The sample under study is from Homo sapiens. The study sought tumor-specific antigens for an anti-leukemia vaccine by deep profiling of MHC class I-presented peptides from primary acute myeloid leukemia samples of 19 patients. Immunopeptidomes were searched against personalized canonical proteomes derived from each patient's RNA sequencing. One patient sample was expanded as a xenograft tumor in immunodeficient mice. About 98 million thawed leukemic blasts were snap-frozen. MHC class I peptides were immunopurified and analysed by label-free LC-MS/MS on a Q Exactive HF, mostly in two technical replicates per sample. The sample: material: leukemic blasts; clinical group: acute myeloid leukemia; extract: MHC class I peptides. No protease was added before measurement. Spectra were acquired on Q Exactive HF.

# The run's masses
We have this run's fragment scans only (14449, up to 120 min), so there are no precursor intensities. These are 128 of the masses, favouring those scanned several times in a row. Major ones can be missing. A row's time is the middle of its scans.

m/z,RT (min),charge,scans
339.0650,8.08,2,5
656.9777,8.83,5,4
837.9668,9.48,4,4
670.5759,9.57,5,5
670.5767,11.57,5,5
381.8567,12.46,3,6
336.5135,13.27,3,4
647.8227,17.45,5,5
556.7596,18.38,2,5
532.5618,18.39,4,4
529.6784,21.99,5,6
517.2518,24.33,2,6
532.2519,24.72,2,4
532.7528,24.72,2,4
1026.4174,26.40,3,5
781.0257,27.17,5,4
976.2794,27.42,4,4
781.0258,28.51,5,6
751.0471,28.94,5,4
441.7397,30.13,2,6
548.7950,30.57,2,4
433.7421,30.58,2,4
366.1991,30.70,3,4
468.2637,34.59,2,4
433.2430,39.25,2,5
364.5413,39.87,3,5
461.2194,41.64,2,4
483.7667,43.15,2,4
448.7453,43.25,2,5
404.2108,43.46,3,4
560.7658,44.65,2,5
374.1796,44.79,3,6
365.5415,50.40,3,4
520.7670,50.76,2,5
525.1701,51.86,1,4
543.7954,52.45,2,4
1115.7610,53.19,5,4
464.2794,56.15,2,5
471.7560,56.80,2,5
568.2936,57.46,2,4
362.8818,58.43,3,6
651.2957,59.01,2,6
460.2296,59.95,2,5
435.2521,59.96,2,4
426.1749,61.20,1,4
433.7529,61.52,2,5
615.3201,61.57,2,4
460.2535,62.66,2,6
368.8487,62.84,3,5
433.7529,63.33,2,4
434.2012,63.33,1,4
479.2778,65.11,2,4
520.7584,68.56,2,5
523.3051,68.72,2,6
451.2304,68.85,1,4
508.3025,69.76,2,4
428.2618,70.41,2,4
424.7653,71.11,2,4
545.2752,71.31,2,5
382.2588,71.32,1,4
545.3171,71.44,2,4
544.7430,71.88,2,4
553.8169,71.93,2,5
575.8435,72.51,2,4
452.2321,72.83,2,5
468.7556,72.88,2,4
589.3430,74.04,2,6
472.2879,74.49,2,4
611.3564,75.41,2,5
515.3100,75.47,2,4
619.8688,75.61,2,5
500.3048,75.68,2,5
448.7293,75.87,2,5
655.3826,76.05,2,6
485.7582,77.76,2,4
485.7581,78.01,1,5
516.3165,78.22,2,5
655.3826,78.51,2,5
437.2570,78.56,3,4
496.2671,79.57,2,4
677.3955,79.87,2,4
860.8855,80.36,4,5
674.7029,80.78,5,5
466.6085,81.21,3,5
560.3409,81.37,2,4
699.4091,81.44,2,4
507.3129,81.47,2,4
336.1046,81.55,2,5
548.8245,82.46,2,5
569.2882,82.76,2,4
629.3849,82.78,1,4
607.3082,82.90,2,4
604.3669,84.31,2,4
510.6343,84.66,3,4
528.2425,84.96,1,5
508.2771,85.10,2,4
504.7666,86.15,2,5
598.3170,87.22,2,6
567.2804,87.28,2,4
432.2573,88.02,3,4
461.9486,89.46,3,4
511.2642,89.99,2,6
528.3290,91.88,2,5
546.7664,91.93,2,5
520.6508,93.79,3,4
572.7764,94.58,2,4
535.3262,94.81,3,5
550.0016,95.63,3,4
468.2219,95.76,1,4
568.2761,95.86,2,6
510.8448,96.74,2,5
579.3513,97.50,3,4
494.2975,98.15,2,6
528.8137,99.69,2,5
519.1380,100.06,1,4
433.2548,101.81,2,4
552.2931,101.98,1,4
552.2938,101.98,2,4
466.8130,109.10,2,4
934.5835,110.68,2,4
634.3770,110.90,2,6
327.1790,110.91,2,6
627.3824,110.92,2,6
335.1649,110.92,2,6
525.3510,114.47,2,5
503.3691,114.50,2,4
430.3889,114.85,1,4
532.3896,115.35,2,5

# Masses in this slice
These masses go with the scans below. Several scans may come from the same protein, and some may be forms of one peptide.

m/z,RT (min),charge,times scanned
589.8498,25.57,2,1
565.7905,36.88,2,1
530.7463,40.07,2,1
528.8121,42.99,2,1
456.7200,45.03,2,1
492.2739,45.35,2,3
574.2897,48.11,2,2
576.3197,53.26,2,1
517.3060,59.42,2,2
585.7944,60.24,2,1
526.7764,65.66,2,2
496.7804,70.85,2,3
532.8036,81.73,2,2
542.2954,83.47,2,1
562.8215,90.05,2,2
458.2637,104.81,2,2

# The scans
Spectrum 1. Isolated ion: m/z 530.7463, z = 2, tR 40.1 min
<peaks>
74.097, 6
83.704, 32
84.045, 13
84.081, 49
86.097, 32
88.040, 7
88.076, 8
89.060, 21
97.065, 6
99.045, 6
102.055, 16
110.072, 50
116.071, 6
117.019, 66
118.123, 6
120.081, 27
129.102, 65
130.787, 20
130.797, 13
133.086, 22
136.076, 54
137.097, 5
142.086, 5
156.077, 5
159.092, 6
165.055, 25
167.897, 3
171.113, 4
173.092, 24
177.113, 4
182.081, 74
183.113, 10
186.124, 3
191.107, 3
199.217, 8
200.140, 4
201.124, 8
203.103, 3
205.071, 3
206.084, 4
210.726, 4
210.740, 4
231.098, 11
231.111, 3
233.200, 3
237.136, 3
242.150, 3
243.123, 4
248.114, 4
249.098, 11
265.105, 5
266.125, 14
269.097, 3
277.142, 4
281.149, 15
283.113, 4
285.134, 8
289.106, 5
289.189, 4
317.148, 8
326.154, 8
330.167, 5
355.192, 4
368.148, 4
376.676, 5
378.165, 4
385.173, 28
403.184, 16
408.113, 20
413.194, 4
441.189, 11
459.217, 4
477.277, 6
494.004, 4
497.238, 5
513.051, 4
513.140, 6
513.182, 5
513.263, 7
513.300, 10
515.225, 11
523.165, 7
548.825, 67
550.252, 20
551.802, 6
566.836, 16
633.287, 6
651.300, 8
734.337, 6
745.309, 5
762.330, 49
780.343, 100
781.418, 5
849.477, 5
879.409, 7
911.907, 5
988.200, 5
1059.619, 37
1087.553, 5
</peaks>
Peptide: HQHFTEVY - near certain, 99%
Assigned peaks: [(780.343, "b6"), (182.081, "y1"), (136.076, "Y immonium"), (110.072, "H immonium"), (762.330, "b6-H2O"), (385.173, "b3-H2O"), (120.081, "F immonium"), (550.252, "b4"), (403.184, "b3"), (102.055, "E immonium"), (281.149, "y2"), (266.125, "b2"), (84.045, "E-H2O immonium"), (515.225, "internal-HFTE"), (249.098, "b2-NH3"), (317.148, "b5-H2O(2+)"), (651.300, "b5"), (326.154, "b5(2+)"), (879.409, "b7"), (633.287, "b5-H2O"), (330.167, "internal-TEV"), (378.165, "internal-FTE"), (248.114, "b2-H2O"), (413.194, "internal-QHF")]

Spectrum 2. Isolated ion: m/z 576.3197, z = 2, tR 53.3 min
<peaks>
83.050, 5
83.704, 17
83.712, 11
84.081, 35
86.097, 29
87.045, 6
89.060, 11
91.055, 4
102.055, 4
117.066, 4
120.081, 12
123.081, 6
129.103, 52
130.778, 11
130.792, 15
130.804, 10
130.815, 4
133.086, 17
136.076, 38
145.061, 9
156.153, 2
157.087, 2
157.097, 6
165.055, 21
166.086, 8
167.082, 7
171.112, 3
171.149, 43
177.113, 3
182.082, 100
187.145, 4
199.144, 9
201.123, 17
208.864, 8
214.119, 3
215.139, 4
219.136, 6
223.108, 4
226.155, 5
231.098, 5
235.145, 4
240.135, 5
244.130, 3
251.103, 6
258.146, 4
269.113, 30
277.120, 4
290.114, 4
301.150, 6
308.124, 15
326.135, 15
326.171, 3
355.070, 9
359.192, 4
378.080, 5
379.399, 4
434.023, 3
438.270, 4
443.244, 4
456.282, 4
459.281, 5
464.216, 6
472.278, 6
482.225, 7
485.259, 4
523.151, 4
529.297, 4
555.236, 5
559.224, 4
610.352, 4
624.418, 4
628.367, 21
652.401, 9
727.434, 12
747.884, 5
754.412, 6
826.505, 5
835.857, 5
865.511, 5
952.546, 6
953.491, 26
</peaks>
Peptide: VVKETIGVGSY - near certain, 99%
Assigned peaks: [(182.082, "y1"), (129.103, "internal-GV-CO"), (171.149, "a2"), (136.076, "Y immonium"), (84.081, "K-NH3 immonium"), (269.113, "y2"), (86.097, "L/I immonium"), (953.491, "y9"), (326.135, "y3"), (308.124, "y3-H2O"), (727.434, "b7"), (145.061, "internal-GS"), (652.401, "b6-H2O"), (199.144, "b2"), (482.225, "y5"), (952.546, "b10-H2O"), (464.216, "y5-H2O"), (157.097, "internal-GV"), (472.278, "internal-KETI"), (251.103, "y2-H2O"), (301.150, "internal-GVGS"), (865.511, "b9-H2O"), (240.135, "internal-KE-H2O"), (826.505, "b8"), (231.098, "internal-ET"), (117.066, "internal-GS-CO"), (438.270, "b4-H2O"), (102.055, "E immonium"), (456.282, "b4"), (258.146, "internal-KE"), (359.192, "internal-KET"), (215.139, "internal-TI"), (187.145, "internal-TI-CO"), (214.119, "internal-GVG"), (244.130, "internal-VGS"), (171.112, "internal-IG")]

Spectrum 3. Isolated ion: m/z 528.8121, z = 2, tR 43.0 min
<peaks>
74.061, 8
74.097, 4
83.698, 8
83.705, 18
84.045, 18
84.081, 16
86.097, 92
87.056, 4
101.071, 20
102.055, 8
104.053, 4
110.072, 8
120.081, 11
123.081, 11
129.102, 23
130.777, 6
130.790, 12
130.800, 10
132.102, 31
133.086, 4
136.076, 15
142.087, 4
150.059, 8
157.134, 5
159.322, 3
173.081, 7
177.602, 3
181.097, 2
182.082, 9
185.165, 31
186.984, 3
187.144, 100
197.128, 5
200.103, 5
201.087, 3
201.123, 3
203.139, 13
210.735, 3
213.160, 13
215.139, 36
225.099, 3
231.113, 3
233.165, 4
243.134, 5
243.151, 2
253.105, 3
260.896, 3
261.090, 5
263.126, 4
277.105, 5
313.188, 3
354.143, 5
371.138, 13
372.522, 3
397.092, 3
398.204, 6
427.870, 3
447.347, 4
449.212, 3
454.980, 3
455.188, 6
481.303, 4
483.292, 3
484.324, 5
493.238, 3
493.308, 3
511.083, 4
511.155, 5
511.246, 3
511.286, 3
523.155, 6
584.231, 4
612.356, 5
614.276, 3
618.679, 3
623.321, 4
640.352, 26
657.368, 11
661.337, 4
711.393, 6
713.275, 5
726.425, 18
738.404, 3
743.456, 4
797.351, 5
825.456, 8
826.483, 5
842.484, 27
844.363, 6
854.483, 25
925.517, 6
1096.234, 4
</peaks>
Peptide: TIIRQNQAL - near certain, 99%
Assigned peaks: [(187.144, "a2"), (86.097, "L/I immonium"), (215.139, "b2"), (132.102, "y1"), (842.484, "y7"), (854.483, "b7"), (101.071, "Q immonium"), (726.425, "b6"), (84.045, "Q-NH3 immonium"), (203.139, "y2"), (74.061, "a1"), (825.456, "y7-NH3"), (925.517, "b8"), (197.128, "b2-H2O"), (826.483, "a7"), (484.324, "b4"), (200.103, "internal-QA"), (87.056, "N immonium"), (313.188, "y3-H2O")]

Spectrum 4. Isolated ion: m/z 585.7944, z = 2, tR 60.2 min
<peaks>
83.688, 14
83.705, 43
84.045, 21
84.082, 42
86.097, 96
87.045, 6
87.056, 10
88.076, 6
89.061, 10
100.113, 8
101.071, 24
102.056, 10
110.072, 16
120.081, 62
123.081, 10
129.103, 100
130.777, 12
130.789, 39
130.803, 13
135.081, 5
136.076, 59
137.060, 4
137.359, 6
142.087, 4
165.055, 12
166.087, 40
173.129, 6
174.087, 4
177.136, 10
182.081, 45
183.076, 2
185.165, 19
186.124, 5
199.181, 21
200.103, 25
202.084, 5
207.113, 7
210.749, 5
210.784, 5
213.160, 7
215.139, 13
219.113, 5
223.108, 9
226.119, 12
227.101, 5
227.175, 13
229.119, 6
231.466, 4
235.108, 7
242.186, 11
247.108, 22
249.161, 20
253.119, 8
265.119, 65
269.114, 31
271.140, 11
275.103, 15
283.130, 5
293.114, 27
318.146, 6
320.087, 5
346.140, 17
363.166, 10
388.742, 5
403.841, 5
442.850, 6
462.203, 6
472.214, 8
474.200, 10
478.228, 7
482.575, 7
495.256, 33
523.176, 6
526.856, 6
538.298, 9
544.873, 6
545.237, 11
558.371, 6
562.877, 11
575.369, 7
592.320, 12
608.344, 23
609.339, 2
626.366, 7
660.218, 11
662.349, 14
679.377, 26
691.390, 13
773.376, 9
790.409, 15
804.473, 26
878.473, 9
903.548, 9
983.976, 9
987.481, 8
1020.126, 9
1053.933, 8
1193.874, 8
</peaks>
Peptide: EYAQALKNSF - near certain, 99%
Assigned peaks: [(86.097, "L/I immonium"), (265.119, "a2"), (120.081, "F immonium"), (136.076, "Y immonium"), (84.082, "K-NH3 immonium"), (166.087, "y1"), (495.256, "y4"), (293.114, "b2"), (679.377, "y6"), (101.071, "Q immonium"), (608.344, "y5"), (84.045, "E-H2O immonium"), (346.140, "b3-H2O"), (275.103, "b2-H2O"), (790.409, "y7-NH3"), (662.349, "y6-NH3"), (271.140, "internal-AQA"), (545.237, "b5-H2O"), (363.166, "internal-YAQ"), (87.056, "N immonium"), (474.200, "b4-H2O"), (102.056, "a1"), (878.473, "y8"), (253.119, "y2"), (987.481, "b9-H2O"), (478.228, "y4-NH3"), (235.108, "y2-H2O")]

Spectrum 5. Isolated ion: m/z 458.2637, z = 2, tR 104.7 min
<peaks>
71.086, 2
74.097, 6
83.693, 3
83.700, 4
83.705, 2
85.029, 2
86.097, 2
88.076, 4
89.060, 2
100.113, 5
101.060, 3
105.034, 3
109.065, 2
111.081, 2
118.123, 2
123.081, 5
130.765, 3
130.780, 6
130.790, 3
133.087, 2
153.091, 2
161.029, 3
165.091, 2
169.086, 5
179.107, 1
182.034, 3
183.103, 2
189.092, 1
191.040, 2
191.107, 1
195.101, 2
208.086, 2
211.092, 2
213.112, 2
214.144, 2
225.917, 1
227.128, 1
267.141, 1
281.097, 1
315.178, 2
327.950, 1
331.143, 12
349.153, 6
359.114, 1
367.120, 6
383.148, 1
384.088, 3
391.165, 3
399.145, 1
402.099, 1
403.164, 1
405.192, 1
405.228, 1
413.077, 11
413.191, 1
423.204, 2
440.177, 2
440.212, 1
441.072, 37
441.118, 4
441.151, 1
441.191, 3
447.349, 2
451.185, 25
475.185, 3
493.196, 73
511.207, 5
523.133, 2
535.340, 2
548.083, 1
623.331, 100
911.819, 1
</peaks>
Peptide: none found

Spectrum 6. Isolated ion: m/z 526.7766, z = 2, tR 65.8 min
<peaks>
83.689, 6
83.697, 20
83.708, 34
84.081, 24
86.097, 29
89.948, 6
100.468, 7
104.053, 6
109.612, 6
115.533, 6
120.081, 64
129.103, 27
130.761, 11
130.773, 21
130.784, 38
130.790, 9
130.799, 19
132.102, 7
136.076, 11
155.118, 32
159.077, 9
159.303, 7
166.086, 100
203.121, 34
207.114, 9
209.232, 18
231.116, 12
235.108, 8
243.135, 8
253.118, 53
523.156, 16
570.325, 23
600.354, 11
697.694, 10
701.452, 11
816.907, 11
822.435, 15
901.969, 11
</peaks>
Peptide: VMKQLEASF - near certain, 98%
Assigned peaks: [(166.086, "y1"), (120.081, "F immonium"), (253.118, "y2"), (203.121, "a2"), (86.097, "L/I immonium"), (84.081, "K-NH3 immonium"), (822.435, "y7"), (231.116, "b2"), (600.354, "b5"), (159.077, "internal-AS"), (235.108, "y2-H2O"), (243.135, "internal-LE"), (104.053, "M immonium")]

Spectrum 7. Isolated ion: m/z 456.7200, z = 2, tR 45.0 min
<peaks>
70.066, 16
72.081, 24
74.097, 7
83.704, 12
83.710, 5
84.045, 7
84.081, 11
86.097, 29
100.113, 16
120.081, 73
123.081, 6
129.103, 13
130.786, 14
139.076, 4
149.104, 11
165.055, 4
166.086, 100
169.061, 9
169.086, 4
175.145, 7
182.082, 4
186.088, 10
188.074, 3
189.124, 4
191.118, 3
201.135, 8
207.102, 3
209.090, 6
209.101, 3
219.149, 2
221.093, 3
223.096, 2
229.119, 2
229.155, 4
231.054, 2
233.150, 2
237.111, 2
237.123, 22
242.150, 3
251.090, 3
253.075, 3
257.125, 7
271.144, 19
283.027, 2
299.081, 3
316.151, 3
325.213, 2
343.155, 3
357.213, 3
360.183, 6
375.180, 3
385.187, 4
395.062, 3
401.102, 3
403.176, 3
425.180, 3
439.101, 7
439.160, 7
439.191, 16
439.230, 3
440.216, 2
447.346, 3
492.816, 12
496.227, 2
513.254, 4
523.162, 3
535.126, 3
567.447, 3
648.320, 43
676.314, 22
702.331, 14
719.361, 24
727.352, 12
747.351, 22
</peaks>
Peptide: GQNRGYAF - very likely, 90%
Assigned peaks: [(166.086, "y1"), (120.081, "F immonium"), (648.320, "a6"), (719.361, "a7"), (676.314, "b6"), (747.351, "b7"), (237.123, "y2"), (727.352, "y6"), (186.088, "b2"), (169.061, "b2-NH3"), (84.045, "Q-NH3 immonium"), (513.254, "b5"), (496.227, "b5-NH3")]

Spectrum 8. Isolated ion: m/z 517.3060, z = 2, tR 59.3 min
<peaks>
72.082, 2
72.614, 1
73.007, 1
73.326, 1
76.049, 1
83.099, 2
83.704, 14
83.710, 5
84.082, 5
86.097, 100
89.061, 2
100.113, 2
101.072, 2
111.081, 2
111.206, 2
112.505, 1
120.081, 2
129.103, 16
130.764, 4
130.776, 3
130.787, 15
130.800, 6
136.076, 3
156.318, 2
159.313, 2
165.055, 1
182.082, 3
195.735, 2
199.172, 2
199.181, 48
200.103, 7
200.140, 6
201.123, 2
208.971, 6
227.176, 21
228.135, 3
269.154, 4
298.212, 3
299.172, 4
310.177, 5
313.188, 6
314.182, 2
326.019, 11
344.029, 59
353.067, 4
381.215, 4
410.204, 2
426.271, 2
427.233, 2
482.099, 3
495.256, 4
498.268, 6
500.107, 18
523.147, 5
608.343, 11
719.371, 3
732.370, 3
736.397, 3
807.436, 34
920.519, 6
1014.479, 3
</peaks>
Peptide: ILAQLNAKY - near certain, 99%
Assigned peaks: [(86.097, "L/I immonium"), (199.181, "a2"), (807.436, "y7"), (227.176, "b2"), (608.343, "y5"), (200.103, "internal-AQ"), (313.188, "internal-LAQ"), (920.519, "y8"), (200.140, "internal-AK"), (310.177, "y2"), (84.082, "K-NH3 immonium"), (495.256, "y4"), (299.172, "internal-LNA"), (381.215, "y3"), (736.397, "y6"), (298.212, "b3"), (228.135, "internal-LN"), (719.371, "y6-NH3"), (182.082, "y1"), (136.076, "Y immonium"), (101.072, "Q immonium"), (427.233, "internal-AQLN"), (314.182, "internal-NAK"), (426.271, "b4")]

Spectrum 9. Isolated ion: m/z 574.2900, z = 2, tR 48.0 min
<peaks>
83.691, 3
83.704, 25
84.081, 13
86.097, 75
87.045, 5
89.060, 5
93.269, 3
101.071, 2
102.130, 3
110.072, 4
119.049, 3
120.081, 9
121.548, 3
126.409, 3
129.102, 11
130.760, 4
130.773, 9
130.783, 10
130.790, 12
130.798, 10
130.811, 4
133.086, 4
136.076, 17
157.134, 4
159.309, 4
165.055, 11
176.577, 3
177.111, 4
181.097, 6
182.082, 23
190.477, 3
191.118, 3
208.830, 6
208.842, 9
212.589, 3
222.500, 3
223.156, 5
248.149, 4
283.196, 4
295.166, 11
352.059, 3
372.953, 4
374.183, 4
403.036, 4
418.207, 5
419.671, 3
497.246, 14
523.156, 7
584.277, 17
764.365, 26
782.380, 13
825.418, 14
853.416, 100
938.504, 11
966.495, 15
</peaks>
Peptide: RQPDSPTALY - near certain, 99%
Assigned peaks: [(853.416, "b8"), (86.097, "L/I immonium"), (764.365, "b7-H2O"), (182.082, "y1"), (136.076, "Y immonium"), (584.277, "b5"), (966.495, "b9"), (497.246, "b4"), (825.418, "a8"), (782.380, "b7"), (295.166, "y2"), (938.504, "a9"), (418.207, "b8-H2O(2+)"), (101.071, "Q immonium")]

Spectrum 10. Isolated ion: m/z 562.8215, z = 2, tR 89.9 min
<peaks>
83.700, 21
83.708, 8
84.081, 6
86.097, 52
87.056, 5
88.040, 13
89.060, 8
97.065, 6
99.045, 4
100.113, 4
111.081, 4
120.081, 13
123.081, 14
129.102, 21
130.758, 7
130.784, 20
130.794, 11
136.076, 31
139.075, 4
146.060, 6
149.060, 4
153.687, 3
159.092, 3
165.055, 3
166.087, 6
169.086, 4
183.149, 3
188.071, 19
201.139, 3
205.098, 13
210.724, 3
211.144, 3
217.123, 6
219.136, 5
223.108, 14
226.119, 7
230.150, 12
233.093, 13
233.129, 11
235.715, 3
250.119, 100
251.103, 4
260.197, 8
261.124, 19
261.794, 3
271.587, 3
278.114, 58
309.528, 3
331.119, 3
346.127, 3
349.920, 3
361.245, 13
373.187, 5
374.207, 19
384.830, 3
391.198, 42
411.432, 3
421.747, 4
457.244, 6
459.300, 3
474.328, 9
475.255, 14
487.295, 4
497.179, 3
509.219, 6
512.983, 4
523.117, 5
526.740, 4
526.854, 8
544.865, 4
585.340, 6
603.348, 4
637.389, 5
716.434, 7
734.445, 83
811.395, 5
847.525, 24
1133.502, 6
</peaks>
Peptide: NYIPYLTKL - near certain, 99%
Assigned peaks: [(250.119, "a2"), (734.445, "y6"), (278.114, "b2"), (86.097, "L/I immonium"), (391.198, "b3"), (136.076, "Y immonium"), (847.525, "y7"), (374.207, "internal-YIP"), (261.124, "internal-PY"), (475.255, "internal-PYLT"), (361.245, "y3"), (230.150, "internal-TK"), (233.129, "internal-PY-CO"), (474.328, "y4"), (260.197, "y2"), (716.434, "y6-H2O"), (84.081, "K-NH3 immonium"), (87.056, "a1"), (637.389, "y5"), (373.187, "b3-H2O"), (603.348, "internal-PYLTK"), (487.295, "internal-IPYL"), (211.144, "internal-IP"), (183.149, "internal-IP-CO")]

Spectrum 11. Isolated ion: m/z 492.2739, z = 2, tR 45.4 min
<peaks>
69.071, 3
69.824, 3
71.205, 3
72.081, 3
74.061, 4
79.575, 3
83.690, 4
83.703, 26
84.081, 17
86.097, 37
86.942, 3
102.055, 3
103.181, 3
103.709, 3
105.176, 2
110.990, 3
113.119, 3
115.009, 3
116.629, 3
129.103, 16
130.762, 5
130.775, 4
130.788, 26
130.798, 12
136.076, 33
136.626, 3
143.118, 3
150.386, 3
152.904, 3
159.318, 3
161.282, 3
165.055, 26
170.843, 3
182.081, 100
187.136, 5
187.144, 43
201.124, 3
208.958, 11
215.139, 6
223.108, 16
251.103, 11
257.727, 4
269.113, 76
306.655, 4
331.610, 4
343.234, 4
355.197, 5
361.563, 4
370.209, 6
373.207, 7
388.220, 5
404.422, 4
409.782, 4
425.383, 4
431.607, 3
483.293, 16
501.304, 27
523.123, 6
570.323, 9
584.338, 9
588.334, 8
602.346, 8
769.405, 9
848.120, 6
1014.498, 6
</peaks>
Peptide: TIKSATISY - near certain, 99%
Assigned peaks: [(182.081, "y1"), (269.113, "y2"), (187.144, "a2"), (86.097, "L/I immonium"), (136.076, "Y immonium"), (501.304, "b5"), (84.081, "K-NH3 immonium"), (483.293, "b5-H2O"), (251.103, "y2-H2O"), (584.338, "b6-H2O"), (769.405, "y7"), (602.346, "b6"), (373.207, "internal-SATI"), (215.139, "b2"), (388.220, "internal-KSAT"), (74.061, "a1"), (343.234, "b3"), (201.124, "internal-IS")]

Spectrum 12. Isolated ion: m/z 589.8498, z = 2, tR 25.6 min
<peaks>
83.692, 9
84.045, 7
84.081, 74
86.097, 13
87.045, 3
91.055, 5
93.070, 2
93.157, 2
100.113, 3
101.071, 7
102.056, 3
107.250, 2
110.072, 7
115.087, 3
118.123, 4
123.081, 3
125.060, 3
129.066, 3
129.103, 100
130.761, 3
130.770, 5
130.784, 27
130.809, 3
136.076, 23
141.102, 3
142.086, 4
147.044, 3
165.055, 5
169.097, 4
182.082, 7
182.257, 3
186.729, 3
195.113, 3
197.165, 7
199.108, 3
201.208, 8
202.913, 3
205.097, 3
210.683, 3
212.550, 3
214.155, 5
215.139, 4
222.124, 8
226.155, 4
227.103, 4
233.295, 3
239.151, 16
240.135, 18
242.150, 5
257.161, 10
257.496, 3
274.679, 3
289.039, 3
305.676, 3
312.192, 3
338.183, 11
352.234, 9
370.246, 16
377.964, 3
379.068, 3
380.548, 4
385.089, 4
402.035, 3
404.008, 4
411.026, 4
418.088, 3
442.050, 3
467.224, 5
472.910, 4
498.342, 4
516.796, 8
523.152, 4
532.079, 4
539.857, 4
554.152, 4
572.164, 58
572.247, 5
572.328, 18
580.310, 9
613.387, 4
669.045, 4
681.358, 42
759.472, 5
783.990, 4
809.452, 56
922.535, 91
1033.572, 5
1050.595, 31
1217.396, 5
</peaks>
Peptide: KQIKTIERY - near certain, 99%
Assigned peaks: [(922.535, "y7"), (84.081, "K-NH3 immonium"), (809.452, "y6"), (681.358, "y5"), (1050.595, "y8"), (136.076, "Y immonium"), (240.135, "b2-NH3"), (370.246, "b3"), (239.151, "b2-H2O"), (86.097, "L/I immonium"), (338.183, "y2"), (257.161, "b2"), (580.310, "y4"), (352.234, "b3-H2O"), (516.796, "y8-H2O(2+)"), (84.045, "E-H2O immonium"), (101.071, "Q immonium"), (182.082, "y1"), (1033.572, "y8-NH3"), (242.150, "internal-QI"), (467.224, "y3"), (214.155, "internal-QI-CO"), (498.342, "b4"), (215.139, "internal-TI"), (102.056, "E immonium")]

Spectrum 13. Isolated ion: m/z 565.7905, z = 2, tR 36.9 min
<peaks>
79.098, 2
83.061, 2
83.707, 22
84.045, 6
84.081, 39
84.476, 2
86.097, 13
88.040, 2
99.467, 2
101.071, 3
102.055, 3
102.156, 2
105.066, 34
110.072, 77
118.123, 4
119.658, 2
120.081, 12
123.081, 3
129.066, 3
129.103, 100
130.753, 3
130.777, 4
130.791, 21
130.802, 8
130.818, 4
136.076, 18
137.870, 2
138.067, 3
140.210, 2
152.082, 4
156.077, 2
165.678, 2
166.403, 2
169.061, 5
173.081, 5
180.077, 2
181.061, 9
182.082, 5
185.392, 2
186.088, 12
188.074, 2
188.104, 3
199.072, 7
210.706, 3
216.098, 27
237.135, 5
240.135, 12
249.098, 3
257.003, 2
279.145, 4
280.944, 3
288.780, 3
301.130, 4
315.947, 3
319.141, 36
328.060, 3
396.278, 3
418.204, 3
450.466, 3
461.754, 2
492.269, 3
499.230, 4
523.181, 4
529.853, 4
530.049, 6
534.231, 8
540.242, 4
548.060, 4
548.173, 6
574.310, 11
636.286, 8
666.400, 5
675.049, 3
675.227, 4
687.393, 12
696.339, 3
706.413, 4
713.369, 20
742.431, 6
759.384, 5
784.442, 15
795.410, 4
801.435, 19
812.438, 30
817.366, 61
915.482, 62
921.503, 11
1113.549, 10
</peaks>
Peptide: SQNNLRVHY - near certain, 99%
Assigned peaks: [(110.072, "H immonium"), (915.482, "y7"), (319.141, "y2"), (812.438, "b7"), (216.098, "b2"), (713.369, "b6"), (801.435, "y6"), (136.076, "Y immonium"), (784.442, "a7"), (86.097, "L/I immonium"), (687.393, "y5"), (574.310, "y4"), (199.072, "b2-NH3"), (84.045, "Q-NH3 immonium"), (182.082, "y1"), (279.145, "y4-NH3(2+)"), (301.130, "y2-H2O"), (540.242, "b5-NH3"), (795.410, "b7-NH3"), (696.339, "b6-NH3"), (101.071, "Q immonium"), (188.104, "a2"), (418.204, "y3")]

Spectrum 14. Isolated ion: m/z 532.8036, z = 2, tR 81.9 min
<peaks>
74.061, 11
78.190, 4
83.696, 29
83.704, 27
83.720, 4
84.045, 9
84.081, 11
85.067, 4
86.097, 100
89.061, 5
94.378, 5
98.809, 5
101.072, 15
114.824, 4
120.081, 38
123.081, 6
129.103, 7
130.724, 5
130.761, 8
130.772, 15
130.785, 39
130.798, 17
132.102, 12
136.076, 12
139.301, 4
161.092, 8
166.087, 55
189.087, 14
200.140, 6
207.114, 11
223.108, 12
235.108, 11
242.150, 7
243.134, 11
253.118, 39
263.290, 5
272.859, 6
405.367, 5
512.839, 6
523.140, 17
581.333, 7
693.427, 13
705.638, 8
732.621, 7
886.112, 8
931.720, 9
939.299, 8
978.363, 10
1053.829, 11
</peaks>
Peptide: no peptide assigned

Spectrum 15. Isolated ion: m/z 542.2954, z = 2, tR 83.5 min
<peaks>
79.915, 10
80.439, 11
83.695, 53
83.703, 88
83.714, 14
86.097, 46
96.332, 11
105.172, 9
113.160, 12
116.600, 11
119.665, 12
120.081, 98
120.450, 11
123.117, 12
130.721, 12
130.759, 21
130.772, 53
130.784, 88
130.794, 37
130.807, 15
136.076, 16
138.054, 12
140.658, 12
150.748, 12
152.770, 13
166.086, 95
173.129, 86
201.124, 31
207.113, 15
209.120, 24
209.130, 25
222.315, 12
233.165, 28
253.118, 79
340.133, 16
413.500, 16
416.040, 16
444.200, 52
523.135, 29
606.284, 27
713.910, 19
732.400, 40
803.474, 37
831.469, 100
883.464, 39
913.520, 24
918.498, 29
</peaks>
Peptide: TVFREVVSF - near certain, 99%
Assigned peaks: [(831.469, "b7"), (120.081, "F immonium"), (166.086, "y1"), (173.129, "a2"), (253.118, "y2"), (732.400, "b6"), (883.464, "y7"), (803.474, "a7"), (201.124, "b2"), (918.498, "b8")]

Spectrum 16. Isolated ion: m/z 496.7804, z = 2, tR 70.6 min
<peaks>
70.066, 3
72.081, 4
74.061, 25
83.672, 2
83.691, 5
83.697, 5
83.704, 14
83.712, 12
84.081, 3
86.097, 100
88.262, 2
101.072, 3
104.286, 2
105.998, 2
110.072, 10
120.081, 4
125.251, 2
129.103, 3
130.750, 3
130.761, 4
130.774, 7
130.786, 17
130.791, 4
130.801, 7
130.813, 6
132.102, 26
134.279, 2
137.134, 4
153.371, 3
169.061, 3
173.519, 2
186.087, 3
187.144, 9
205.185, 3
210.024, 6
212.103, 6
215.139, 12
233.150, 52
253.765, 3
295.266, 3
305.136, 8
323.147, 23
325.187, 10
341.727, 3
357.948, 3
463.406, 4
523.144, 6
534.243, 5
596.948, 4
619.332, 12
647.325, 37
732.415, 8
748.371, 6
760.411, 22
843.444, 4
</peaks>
Peptide: GQHPNIITL - near certain, 99%
Assigned peaks: [(86.097, "L/I immonium"), (233.150, "y2"), (647.325, "b6"), (132.102, "y1"), (74.061, "T immonium"), (323.147, "b3"), (760.411, "b7"), (215.139, "y2-H2O"), (619.332, "a6"), (325.187, "internal-PNI"), (110.072, "H immonium"), (732.415, "a7"), (305.136, "b3-H2O"), (212.103, "internal-PN"), (534.243, "b5"), (843.444, "b8-H2O"), (70.066, "P immonium"), (169.061, "b2-NH3"), (186.087, "b2"), (101.072, "Q immonium")]

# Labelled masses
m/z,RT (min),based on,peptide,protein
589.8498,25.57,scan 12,KQIKTIERY,RIPOR2
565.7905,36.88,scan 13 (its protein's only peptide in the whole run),SQNNLRVHY,RANBP9 (rests on one peptide)
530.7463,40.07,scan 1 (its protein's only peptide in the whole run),HQHFTEVY,KLHL7 (rests on one peptide)
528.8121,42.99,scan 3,TIIRQNQAL,MVP
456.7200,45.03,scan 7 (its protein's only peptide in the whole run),GQNRGYAF,HNRNPR (rests on one peptide)
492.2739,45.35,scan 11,TIKSATISY,ARHGAP45
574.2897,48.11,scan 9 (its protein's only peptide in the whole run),RQPDSPTALY,MYBBP1A (rests on one peptide)
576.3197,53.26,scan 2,VVKETIGVGSY,RPS6KA1
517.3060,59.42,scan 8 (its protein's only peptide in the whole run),ILAQLNAKY,RTF1 (rests on one peptide)
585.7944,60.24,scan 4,EYAQALKNSF,SAMD9
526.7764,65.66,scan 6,VMKQLEASF,RIPOR2
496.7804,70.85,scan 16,GQHPNIITL,RPS6KA1 (or a close relative)
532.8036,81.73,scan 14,unknown,-
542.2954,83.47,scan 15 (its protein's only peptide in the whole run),TVFREVVSF,ENGASE (rests on one peptide)
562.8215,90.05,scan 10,NYIPYLTKL,SAMD9
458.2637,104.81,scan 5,unknown,-

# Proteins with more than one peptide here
- Scans 2 and 16: 2 peptides of Ribosomal protein S6 kinase alpha-1 (RPS6KA1, Q15418). These scans cover residues 419-429 and 467-475 of its 735 residues. 1 of the peptides could also come from a close relative.
- Scans 4 and 10: 2 peptides of Sterile alpha motif domain-containing protein 9 (SAMD9, Q5K651). These scans cover residues 1252-1260 and 1455-1464 of its 1589 residues.
- Scans 6 and 12: 2 peptides of Rho family-interacting cell polarization regulator 2 (RIPOR2, Q9Y4F9). These scans cover residues 120-128 and 834-842 of its 1068 residues.